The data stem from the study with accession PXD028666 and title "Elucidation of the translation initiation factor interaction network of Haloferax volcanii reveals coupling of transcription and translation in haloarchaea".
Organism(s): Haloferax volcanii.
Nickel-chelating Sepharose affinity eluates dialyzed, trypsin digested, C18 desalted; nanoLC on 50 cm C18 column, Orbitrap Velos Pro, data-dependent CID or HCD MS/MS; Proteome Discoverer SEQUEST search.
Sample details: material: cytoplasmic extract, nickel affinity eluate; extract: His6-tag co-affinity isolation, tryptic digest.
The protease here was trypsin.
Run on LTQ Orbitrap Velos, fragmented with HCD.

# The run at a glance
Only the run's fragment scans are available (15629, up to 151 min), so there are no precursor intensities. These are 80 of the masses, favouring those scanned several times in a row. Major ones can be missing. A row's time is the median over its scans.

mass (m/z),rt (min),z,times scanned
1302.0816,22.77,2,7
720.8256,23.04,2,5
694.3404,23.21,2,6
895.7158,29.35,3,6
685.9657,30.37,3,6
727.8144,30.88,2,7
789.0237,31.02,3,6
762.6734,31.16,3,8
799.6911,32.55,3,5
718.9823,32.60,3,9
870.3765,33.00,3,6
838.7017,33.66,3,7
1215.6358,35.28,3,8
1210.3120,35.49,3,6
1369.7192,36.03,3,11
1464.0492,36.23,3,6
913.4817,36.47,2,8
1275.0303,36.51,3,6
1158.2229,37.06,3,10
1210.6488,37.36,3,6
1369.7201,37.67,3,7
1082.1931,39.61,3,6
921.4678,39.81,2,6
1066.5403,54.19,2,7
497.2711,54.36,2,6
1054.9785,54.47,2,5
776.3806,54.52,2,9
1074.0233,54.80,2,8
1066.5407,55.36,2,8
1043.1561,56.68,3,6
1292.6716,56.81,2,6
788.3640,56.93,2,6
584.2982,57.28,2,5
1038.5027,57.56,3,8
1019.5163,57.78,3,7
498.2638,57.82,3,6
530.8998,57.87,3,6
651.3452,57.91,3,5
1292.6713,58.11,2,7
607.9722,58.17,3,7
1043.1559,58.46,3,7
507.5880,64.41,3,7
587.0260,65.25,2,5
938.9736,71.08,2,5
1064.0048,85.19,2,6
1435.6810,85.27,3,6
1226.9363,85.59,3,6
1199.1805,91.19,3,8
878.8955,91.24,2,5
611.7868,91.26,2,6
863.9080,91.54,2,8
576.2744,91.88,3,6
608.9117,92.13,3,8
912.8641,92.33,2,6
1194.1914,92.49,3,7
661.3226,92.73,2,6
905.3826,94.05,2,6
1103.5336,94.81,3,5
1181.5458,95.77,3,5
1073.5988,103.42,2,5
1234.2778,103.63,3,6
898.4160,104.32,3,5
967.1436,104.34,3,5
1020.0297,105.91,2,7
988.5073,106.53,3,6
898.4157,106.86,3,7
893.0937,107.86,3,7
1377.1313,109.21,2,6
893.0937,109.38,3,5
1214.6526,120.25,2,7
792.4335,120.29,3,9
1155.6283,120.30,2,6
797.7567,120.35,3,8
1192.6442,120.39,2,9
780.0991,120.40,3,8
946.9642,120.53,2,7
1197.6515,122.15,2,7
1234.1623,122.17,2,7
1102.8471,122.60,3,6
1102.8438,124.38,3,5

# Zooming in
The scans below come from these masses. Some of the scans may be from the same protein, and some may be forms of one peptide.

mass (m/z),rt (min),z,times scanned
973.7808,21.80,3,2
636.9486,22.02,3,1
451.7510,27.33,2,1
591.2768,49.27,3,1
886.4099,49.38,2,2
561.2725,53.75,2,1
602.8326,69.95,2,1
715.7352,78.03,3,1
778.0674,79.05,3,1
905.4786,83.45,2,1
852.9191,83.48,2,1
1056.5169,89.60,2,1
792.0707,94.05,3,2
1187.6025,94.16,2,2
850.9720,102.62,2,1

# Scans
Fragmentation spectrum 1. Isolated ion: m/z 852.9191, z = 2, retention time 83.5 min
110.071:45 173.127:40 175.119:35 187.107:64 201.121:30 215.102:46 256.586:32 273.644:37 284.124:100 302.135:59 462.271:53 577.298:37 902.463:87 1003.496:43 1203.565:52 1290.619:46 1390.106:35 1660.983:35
Peak labels: y1 +R at 175.119; y4 +VST at 462.271; y5 +D at 577.298; y8 +PLD at 902.463; y9 +T at 1003.496; y11 +AE at 1203.565; y12 +S at 1290.619; b2 +DV at 215.102; b3 +S at 302.135; b3-H2O at 284.124; a2 at 187.107
Suggested sequence: DVSLSAETPLDDVSTR - high

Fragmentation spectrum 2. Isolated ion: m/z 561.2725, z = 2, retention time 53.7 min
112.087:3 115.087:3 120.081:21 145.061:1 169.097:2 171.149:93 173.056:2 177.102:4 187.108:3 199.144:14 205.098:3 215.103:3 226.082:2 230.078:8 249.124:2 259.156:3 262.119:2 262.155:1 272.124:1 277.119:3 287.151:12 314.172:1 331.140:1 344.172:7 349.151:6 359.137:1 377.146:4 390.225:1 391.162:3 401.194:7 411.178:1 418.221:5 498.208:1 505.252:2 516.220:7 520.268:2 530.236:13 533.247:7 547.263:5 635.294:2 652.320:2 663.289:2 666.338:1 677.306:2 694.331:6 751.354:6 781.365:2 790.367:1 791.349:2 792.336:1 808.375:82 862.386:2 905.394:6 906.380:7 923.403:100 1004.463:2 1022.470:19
Peak labels: y6 at 694.331; y7 +N at 808.375; y8 +D at 923.403; y9 +V at 1022.470; b2 +VV at 199.144; b3 +D at 314.172; y6-NH3 at 677.306; y7-H2O at 790.367; y7-NH3 at 791.349; y8-H2O at 905.394; y8-NH3 at 906.380; y9-H2O at 1004.463; b4-NH3 at 411.178; a2 at 171.149; int VD-CO at 187.108; int VD at 215.103; int DN at 230.078; imm R-NH3 at 112.087
Suggested sequence: VVDNVRTMGM - medium

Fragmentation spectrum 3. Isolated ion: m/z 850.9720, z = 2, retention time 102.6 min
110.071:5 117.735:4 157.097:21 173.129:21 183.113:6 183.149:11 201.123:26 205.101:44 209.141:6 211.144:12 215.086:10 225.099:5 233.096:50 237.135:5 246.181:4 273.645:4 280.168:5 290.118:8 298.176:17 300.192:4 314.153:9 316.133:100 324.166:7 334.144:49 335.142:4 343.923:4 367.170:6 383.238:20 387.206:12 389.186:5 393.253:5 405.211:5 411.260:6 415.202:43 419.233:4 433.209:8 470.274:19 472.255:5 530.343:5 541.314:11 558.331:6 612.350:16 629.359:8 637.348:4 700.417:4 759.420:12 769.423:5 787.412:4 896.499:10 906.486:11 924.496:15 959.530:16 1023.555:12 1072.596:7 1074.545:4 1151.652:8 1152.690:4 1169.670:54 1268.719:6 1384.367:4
Peak labels: y2 +VK at 246.181; y3 +H at 383.238; y4 +S at 470.274; y5 +A at 541.314; y6 +A at 612.350; y7 +F at 759.420; y9 +SL at 959.530; y10 +L at 1072.596; y11 +P at 1169.670; y12 +V at 1268.719; b2 +TM at 233.096; b3 +T at 334.144; b4 +V at 433.209; y11-H2O at 1151.652; b2-H2O at 215.086; b3-H2O at 316.133; b4-H2O at 415.202; a2 at 205.101; int TV-CO at 173.129; int TV-H2O at 183.113; int PL-CO at 183.149; int TV at 201.123; int HV-CO at 209.141; int PL at 211.144; int SH at 225.099; int HV at 237.135; int PLS-H2O at 280.168; int PLS at 298.176; int TVV at 300.192; int SHV at 324.166; int AASH at 367.170; int PLSL at 411.260; int PLSLF at 558.331; imm H at 110.071
Suggested sequence: TMTVVPLSLFAASHVK - high

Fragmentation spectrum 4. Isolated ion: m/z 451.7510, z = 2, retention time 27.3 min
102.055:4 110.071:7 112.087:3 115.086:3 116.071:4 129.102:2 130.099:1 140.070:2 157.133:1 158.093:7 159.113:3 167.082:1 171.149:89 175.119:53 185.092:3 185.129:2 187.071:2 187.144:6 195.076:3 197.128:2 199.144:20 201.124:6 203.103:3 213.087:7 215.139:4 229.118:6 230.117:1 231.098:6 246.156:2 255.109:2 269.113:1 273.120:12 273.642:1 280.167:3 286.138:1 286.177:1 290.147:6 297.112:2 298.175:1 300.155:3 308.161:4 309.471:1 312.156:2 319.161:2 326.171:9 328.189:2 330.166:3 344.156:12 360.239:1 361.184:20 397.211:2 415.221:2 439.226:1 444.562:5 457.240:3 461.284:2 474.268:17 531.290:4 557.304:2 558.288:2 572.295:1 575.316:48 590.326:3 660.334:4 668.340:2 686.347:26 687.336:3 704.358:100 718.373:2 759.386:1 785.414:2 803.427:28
Peak labels: y1 +R at 175.119; y2 +D at 290.147; y3 +A at 361.184; y4 +L at 474.268; y5 +T at 575.316; y6 +E at 704.358; y7 +V at 803.427; b2 +VV at 199.144; b3 +E at 328.189; y1-NH3 at 158.093; y2-NH3 at 273.120; y3-NH3 at 344.156; y4-NH3 at 457.240; y5-H2O at 557.304; y5-NH3 at 558.288; y6-H2O at 686.347; y6-NH3 at 687.336; y7-H2O at 785.414; a2 at 171.149; int LA-CO at 157.133; int LA at 185.129; int AD at 187.071; int TL-CO at 187.144; int TL-H2O at 197.128; int VE-CO at 201.124; int ET-CO at 203.103; int ET-H2O at 213.087; int TL at 215.139; int VE at 229.118; int ET at 231.098; int TLA at 286.177; int LAD at 300.155; int VET-H2O at 312.156; int VET at 330.166; int ETLA at 415.221; imm E at 102.055; imm R-NH3 at 112.087
Suggested sequence: VVETLADR - high

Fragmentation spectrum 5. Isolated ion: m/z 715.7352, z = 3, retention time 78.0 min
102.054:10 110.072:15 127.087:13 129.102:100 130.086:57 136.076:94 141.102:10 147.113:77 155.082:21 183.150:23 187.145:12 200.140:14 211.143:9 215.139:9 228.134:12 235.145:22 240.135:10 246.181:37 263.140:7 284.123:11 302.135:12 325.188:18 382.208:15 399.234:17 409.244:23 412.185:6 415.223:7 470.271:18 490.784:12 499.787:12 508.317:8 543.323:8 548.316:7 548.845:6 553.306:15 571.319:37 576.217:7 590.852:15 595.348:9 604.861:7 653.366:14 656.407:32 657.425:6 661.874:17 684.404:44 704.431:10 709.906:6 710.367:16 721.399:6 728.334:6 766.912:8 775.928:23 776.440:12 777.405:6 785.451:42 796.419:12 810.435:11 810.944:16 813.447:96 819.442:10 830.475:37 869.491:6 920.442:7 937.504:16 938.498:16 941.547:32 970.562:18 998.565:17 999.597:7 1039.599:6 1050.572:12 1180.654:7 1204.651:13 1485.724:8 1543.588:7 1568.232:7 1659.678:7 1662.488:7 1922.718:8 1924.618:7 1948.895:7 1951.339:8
Peak labels: y1 +K at 147.113; y2 +V at 246.181; y3 +Y at 409.244; y4 +V at 508.317; y5 +S at 595.348; y6 +D at 710.367; y8 +NI at 937.504; y9 +L at 1050.572; y11 +GP at 1204.651; y17^2+ at 938.498; b3 +RLE at 399.234; b4 +A at 470.271; b5 +T at 571.319; b6 +L at 684.404; b7 +E at 813.447; b8 +K at 941.547; b9 +G at 998.565; b9^2+ at 499.787; b10^2+ +P at 548.316; b11^2+ +L at 604.861; b12^2+ +N at 661.874; b14^2+ +ID at 775.928; b15^2+ +S at 819.442; y1-H2O at 129.102; y1-NH3 at 130.086; b2-NH3^2+ at 127.087; b3-NH3 at 382.208; b5-H2O at 553.306; b7-NH3 at 796.419; b9-H2O^2+ at 490.784; b12-NH3^2+ at 653.366; b13-NH3^2+ at 709.906; b14-H2O^2+ at 766.912; b15-H2O^2+ at 810.435; b15-NH3^2+ at 810.944; a5 at 543.323; a6 at 656.407; a7 at 785.451; a9 at 970.562; int GP at 155.082; int PL-CO at 183.150; int TL-CO at 187.145; int LN-CO at 200.140; int PL at 211.143; int TL at 215.139; int LN at 228.134; int VY-CO at 235.145; int VY at 263.140; int EAT-H2O at 284.123; int EAT at 302.135; int PLN at 325.188; imm E at 102.054; imm Y at 136.076
Suggested sequence: RLEATLEKGPLNIDSVYVK - high

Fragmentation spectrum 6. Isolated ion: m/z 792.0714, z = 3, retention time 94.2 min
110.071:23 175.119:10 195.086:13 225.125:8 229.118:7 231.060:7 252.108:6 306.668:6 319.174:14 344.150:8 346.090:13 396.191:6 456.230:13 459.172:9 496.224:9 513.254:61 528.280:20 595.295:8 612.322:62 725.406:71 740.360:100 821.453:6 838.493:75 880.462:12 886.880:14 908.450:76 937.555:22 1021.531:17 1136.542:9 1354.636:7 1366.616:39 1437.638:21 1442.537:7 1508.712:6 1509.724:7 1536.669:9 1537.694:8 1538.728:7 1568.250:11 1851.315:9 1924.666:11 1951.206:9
Peak labels: y1 +R at 175.119; y3 +GS at 319.174; y4 +H at 456.230; y5 +G at 513.254; y6 +V at 612.322; y6^2+ at 306.668; y7 +L at 725.406; y8 +L at 838.493; y9 +V at 937.555; b4 at 528.280; b6 +PD at 740.360; b8 +PA at 908.450; b9 +L at 1021.531; b12 +DDD at 1366.616; b13 +A at 1437.638; y5-NH3 at 496.224; y6-NH3 at 595.295; y8-NH3 at 821.453; b2-H2O at 225.125; int GH at 195.086; int LD at 229.118; int DD at 231.060; int GHG at 252.108; int DDD at 346.090; int LDDD at 459.172; imm H at 110.071
Suggested sequence: (ac)-SLERPDPALDDDAVLLVGHGSR - high

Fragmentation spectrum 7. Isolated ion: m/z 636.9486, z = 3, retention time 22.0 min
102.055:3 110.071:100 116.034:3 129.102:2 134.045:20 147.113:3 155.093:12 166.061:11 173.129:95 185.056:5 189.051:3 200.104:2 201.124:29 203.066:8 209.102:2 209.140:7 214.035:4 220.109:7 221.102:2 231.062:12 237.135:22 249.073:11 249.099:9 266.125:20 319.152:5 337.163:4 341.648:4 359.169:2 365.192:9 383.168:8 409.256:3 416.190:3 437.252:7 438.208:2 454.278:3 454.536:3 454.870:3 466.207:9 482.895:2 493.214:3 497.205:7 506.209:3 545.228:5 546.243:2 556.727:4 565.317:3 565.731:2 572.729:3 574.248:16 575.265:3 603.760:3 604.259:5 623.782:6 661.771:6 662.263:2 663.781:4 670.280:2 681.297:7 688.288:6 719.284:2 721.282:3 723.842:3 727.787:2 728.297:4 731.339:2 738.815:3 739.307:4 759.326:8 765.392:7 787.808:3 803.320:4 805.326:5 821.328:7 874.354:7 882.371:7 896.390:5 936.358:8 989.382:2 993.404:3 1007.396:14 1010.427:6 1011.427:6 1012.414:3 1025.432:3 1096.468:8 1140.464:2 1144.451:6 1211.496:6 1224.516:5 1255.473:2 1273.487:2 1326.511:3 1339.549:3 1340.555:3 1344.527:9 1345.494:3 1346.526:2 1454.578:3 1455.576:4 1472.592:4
Peak labels: y1 +D at 134.045; y2 +D at 249.073; y7 at 821.328; y8 +D at 936.358; y9 +A at 1007.396; y10 +H at 1144.451; y10^2+ at 572.729; y11 +E at 1273.487; y12 +A at 1344.527; y13 +Q at 1472.592; y14^2+ +H at 805.326; b2 +SL at 201.124; b4 +VH at 437.252; b7 +QAE at 765.392; b13^2+ at 723.842; y1-H2O at 116.034; y2-H2O at 231.062; y7-H2O at 803.320; y9-H2O at 989.382; y11-H2O at 1255.473; y12-H2O at 1326.511; y13-H2O at 1454.578; y13-NH3 at 1455.576; y13-H2O^2+ at 727.787; a2 at 173.129; a4 at 409.256; int SD-H2O at 185.056; int QA at 200.104; int SD at 203.066; int HA at 209.102; int VH-CO at 209.140; int VH at 237.135; int HQ at 266.125; int HQA at 337.163; int DRS at 359.169; int VHQ at 365.192; int HQAE at 466.207; imm E at 102.055; imm H at 110.071
Suggested sequence: SLVHQAEHADRSDVDDD - high

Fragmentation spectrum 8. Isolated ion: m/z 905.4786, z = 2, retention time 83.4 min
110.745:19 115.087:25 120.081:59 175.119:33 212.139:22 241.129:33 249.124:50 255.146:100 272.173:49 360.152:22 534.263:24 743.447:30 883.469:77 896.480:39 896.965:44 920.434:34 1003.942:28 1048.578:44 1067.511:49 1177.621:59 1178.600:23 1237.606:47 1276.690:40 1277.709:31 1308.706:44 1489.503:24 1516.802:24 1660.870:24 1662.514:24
Peak labels: y1 +R at 175.119; y2 +P at 272.173; y7 at 743.447; y10 +SAF at 1048.578; y11 +E at 1177.621; y12 +V at 1276.690; b4 at 534.263; b8 at 920.434; b9 +F at 1067.511; b11 +IG at 1237.606; y2-NH3 at 255.146; y14-NH3 at 1516.802; b3-H2O at 360.152; a2 at 249.124; precursor-H2O^2+ at 896.480; precursor-NH3^2+ at 896.965; imm F at 120.081
Suggested sequence: EFTRVESAFIGVTTPR - high

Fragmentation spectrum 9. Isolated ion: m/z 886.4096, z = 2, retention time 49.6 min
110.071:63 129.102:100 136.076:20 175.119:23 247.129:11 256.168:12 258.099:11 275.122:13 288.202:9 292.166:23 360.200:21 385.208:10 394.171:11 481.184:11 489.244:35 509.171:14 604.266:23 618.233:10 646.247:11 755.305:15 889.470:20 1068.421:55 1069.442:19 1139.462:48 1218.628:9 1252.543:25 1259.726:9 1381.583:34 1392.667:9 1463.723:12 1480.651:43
Peak labels: y1 +R at 175.119; y4 +GGA at 360.200; y5 +E at 489.244; y6 +D at 604.266; y10 at 1068.421; y11 +A at 1139.462; y12 +L at 1252.543; y13 +E at 1381.583; y14 +V at 1480.651; b2 +YK at 292.166; imm Y at 136.076
Suggested sequence: YKVELAGYEDDEGGAR - high

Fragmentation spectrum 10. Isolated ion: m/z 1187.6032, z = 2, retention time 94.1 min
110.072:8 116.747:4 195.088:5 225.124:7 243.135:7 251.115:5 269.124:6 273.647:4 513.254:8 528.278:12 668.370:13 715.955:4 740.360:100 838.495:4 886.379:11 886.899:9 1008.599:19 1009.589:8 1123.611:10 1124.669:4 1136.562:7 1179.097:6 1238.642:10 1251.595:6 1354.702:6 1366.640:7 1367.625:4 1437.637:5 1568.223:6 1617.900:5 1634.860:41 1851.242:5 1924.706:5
The same neutral mass as scan 6, in a different charge state and at about the same time. Recurring here: that scan's b4, b6, b13, y5 and y8.
Peak labels: y5 at 513.254; y8 +LLV at 838.495; y10 +AV at 1008.599; y11 +D at 1123.611; y12 +D at 1238.642; y16 at 1634.860; b2 +(ac)-SL at 243.135; b4 +ER at 528.278; b6 +PD at 740.360; b10 at 1136.562; b11 +D at 1251.595; b13 +DA at 1437.637; b2-H2O at 225.124; precursor-NH3^2+ at 1179.097; int GH at 195.088; imm H at 110.072
Suggested sequence: (ac)-SLERPDPALDDDAVLLVGHGSR - fairly high

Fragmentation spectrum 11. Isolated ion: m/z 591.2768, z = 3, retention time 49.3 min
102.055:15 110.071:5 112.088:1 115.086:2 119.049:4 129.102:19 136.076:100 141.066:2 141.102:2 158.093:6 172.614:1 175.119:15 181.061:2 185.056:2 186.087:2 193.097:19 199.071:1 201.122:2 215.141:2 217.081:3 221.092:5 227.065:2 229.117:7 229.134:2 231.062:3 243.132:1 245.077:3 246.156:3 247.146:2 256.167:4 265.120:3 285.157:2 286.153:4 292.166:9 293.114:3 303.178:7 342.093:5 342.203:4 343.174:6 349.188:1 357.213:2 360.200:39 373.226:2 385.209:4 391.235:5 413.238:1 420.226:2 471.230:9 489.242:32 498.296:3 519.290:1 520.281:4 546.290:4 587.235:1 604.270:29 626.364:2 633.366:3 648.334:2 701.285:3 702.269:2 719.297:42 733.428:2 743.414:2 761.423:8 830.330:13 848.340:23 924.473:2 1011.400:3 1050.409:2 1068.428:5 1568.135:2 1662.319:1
The same neutral mass as scan 9, in a different charge state and at about the same time. The peaks in common include scan 9's b2, y1, y4, y5, y6 and y10.
Peak labels: y1 +R at 175.119; y2 +A at 246.156; y3 +G at 303.178; y4 +G at 360.200; y5 +E at 489.242; y6 +D at 604.270; y7 +D at 719.297; y8 +E at 848.340; y9 +Y at 1011.400; y10 +G at 1068.428; b2 +YK at 292.166; b3 +V at 391.235; b4 +E at 520.281; b5 +L at 633.366; b7 +AG at 761.423; y1-NH3 at 158.093; y3-NH3 at 286.153; y4-NH3 at 343.174; y5-H2O at 471.230; y7-H2O at 701.285; y7-NH3 at 702.269; y8-H2O at 830.330; y10-H2O at 1050.409; b3-H2O at 373.226; b7-H2O at 743.414; a7 at 733.428; int GGA at 186.087; int GY-CO at 193.097; int VE-CO at 201.122; int ED-CO at 217.081; int GY at 221.092; int ED-H2O at 227.065; int VE at 229.117; int DD at 231.062; int ED at 245.077; int YE-CO at 265.120; int YE at 293.114; int VEL at 342.203; int KVE at 357.213; int VELA at 413.238; imm E at 102.055; imm R-NH3 at 112.088; imm Y at 136.076
Suggested sequence: YKVELAGYEDDEGGAR - high

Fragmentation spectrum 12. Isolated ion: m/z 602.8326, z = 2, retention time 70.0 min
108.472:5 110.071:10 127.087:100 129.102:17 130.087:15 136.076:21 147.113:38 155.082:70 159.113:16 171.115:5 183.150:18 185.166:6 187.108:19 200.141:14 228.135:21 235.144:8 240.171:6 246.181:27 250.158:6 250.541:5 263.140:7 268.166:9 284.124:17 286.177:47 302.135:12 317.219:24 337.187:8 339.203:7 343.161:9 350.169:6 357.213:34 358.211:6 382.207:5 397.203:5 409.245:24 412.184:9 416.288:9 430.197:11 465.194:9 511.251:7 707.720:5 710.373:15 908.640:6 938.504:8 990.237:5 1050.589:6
Against scan 5, the neutral mass is about 940.53 Da lighter. The peaks in common include that scan's y1, y2, y3, y6 and y9.
Peak labels: y1 +K at 147.113; y2 +V at 246.181; y3 +Y at 409.245; y6 +DSV at 710.373; y9 +LNI at 1050.589; b2 +GP at 155.082; b3 +L at 268.166; b4 +N at 382.207; y1-H2O at 129.102; y1-NH3 at 130.087; b3-H2O at 250.158; a2 at 127.087; a3 at 240.171; int SV-CO at 159.113; int SV at 187.108; int LN-CO at 200.141; int LN at 228.135; int VY-CO at 235.144; int VY at 263.140; int DSV-H2O at 284.124; int DSV at 302.135; int NID at 343.161; int SVY at 350.169; int NIDS at 430.197; imm Y at 136.076
Suggested sequence: GPLNIDSVYVK - high

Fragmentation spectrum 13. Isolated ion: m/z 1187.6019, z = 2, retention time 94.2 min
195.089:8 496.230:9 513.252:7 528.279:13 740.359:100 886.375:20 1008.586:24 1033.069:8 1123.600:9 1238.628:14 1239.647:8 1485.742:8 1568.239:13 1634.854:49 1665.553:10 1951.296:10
Same precursor as scan 10 and at about the same time. Recurring here: that scan's b4, b6, y5, y10, y11, y12 and y16.
Peak labels: y5 at 513.252; y10 at 1008.586; y11 +D at 1123.600; y12 +D at 1238.628; y16 at 1634.854; b4 at 528.279; b6 +PD at 740.359; y5-NH3 at 496.230; int GH at 195.089
Suggested sequence: (ac)-SLERPDPALDDDAVLLVGHGSR - fairly high

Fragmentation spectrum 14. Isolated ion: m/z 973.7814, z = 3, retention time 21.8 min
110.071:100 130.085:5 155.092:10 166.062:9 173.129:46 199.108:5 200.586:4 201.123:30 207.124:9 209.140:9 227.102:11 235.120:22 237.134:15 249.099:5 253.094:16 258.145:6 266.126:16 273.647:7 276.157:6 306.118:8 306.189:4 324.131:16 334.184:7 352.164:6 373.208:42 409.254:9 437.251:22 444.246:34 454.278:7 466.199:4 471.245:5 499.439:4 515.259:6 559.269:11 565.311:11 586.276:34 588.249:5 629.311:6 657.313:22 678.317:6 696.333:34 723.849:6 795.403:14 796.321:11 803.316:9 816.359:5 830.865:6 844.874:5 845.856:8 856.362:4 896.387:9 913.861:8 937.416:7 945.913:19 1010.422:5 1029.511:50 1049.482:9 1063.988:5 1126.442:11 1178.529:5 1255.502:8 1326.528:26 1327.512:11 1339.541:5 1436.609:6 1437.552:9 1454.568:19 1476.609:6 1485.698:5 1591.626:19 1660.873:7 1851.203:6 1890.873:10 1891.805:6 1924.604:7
Compared with scan 7, this peptide measures about 1010.50 Da heavier. Shared peaks include scan 7's b2, b4 and b13^2+.
Peak labels: y2 +EK at 276.157; y3 +P at 373.208; y4 +A at 444.246; y5 +D at 559.269; y6 +H at 696.333; y7 +V at 795.403; y9 +PH at 1029.511; y9^2+ at 515.259; b2 +SL at 201.123; b4 +VH at 437.251; b5 +Q at 565.311; b13^2+ at 723.849; b17^2+ at 945.913; y1-NH3 at 130.085; y2-H2O at 258.145; y6-H2O at 678.317; b12-H2O^2+ at 657.313; a2 at 173.129; a4 at 409.254; int PE-CO at 199.108; int PH-CO at 207.124; int VH-CO at 209.140; int PE at 227.102; int PH at 235.120; int VH at 237.134; int HD at 253.094; int HQ at 266.126; int HAD at 324.131; int VHD at 352.164; int PHVH at 471.245; int PHVHD at 586.276; imm H at 110.071
Suggested sequence: SLVHQAEHADRSDVDDDPHVHDAPEK - fairly high

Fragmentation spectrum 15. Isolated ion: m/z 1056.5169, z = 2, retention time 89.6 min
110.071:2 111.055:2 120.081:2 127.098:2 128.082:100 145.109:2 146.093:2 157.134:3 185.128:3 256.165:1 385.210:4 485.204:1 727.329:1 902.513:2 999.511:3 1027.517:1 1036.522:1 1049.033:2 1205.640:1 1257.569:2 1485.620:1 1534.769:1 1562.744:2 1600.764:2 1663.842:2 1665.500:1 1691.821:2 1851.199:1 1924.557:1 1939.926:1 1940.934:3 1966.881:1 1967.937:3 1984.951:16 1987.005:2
Peak labels: -
Suggested sequence: unidentified

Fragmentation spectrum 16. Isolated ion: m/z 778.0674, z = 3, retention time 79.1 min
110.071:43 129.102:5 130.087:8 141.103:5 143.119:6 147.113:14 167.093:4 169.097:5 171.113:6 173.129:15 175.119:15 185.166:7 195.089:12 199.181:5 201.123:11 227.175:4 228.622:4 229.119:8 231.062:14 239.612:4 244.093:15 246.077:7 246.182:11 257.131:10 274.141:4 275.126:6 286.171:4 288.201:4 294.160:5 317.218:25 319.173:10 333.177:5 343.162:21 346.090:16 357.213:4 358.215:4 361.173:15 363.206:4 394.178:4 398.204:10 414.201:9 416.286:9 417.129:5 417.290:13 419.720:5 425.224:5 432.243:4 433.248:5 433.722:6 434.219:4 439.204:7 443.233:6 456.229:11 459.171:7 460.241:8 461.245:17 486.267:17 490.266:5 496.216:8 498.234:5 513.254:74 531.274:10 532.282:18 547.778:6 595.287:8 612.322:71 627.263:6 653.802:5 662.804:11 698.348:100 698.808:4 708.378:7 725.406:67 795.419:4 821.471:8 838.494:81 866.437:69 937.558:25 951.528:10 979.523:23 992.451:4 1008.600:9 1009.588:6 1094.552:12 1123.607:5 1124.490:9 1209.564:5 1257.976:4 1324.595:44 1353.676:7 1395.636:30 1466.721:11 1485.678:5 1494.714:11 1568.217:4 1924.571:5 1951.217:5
Relative to scan 13, this peptide measures about 42.01 Da lighter. Recurring here: that scan's y5 and y10. Shifted by that mass: that scan's b4 to 486.267, b6 to 698.348.
Peak labels: y1 +R at 175.119; y3 +GS at 319.173; y4 +H at 456.229; y4^2+ at 228.622; y5 +G at 513.254; y5^2+ at 257.131; y6 +V at 612.322; y7 +L at 725.406; y7^2+ at 363.206; y8 +L at 838.494; y9 +V at 937.558; y10 +A at 1008.600; y13 +DDD at 1353.676; b2 +SL at 201.123; b4 +ER at 486.267; b6 +PD at 698.348; b7^2+ +P at 398.204; b8 +A at 866.437; b8^2+ at 433.722; b9 +L at 979.523; b9^2+ at 490.266; b10 +D at 1094.552; b10^2+ at 547.778; b11 +D at 1209.564; b12 +D at 1324.595; b12^2+ at 662.804; b13 +A at 1395.636; b14 +V at 1494.714; y4-NH3 at 439.204; y7-NH3 at 708.378; y8-NH3 at 821.471; b12-H2O^2+ at 653.802; a2 at 173.129; a9 at 951.528; a14 at 1466.721; int PA-CO at 141.103; int AV-CO at 143.119; int GH-CO at 167.093; int PA at 169.097; int AV at 171.113; int GH at 195.089; int LL-CO at 199.181; int LL at 227.175; int LD at 229.119; int DD at 231.062; int DDD at 346.090; int LDDD at 459.171; int ERPD at 498.234; int PALDDD at 627.263; imm H at 110.071
Suggested sequence: SLERPDPALDDDAVLLVGHGSR - high

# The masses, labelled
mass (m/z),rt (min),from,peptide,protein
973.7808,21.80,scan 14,SLVHQAEHADRSDVDDDPHVHDAPEK,NAD(P)H-dependent oxidoreductase subunit E (A0A8T5CJ66)
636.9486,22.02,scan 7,SLVHQAEHADRSDVDDD,NAD(P)H-dependent oxidoreductase subunit E (A0A8T5CJ66)
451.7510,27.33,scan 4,VVETLADR,NAD(P)H-dependent oxidoreductase subunit E (A0A8T5CJ66)
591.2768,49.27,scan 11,YKVELAGYEDDEGGAR,NAD(P)H-dependent oxidoreductase subunit E (A0A8T5CJ66)
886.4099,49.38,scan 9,YKVELAGYEDDEGGAR,NAD(P)H-dependent oxidoreductase subunit E (A0A8T5CJ66)
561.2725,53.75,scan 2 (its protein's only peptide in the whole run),VVDNVRTMGM (uncertain),"dhaK, if the peptide is right (rests on one peptide)"
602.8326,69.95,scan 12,GPLNIDSVYVK,rpl1
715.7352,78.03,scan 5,RLEATLEKGPLNIDSVYVK,rpl1
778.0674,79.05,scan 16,SLERPDPALDDDAVLLVGHGSR,NAD(P)H-dependent oxidoreductase subunit E (A0A8T5CJ66)
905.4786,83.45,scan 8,EFTRVESAFIGVTTPR,NAD(P)H-dependent oxidoreductase subunit E (A0A8T5CJ66)
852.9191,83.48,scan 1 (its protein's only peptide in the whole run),DVSLSAETPLDDVSTR,Tyrosine-type recombinase/integrase (A0A558G8F3) (rests on one peptide)
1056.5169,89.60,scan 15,unassigned,-
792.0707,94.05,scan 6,(ac)-SLERPDPALDDDAVLLVGHGSR,NAD(P)H-dependent oxidoreductase subunit E (A0A8T5CJ66)
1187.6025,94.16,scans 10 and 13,(ac)-SLERPDPALDDDAVLLVGHGSR,NAD(P)H-dependent oxidoreductase subunit E (A0A8T5CJ66)
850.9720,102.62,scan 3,TMTVVPLSLFAASHVK,NAD(P)H-dependent oxidoreductase subunit E (A0A8T5CJ66)

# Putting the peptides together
- Scans 3, 4, 6, 7, 8, 9, 10, 11, 13, 14 and 16: 7 peptides of NAD(P)H-dependent oxidoreductase subunit E (JK351_03005, A0A8T5CJ66). These scans cover residues 2-23, 71-86, 171-186, 246-253, 271-286 and 291-316 of its 406 residues.
- Scans 5 and 12: 2 peptides of Large ribosomal subunit protein uL1 (rpl1, P41199). These scans cover residues 183-201 of its 212 residues.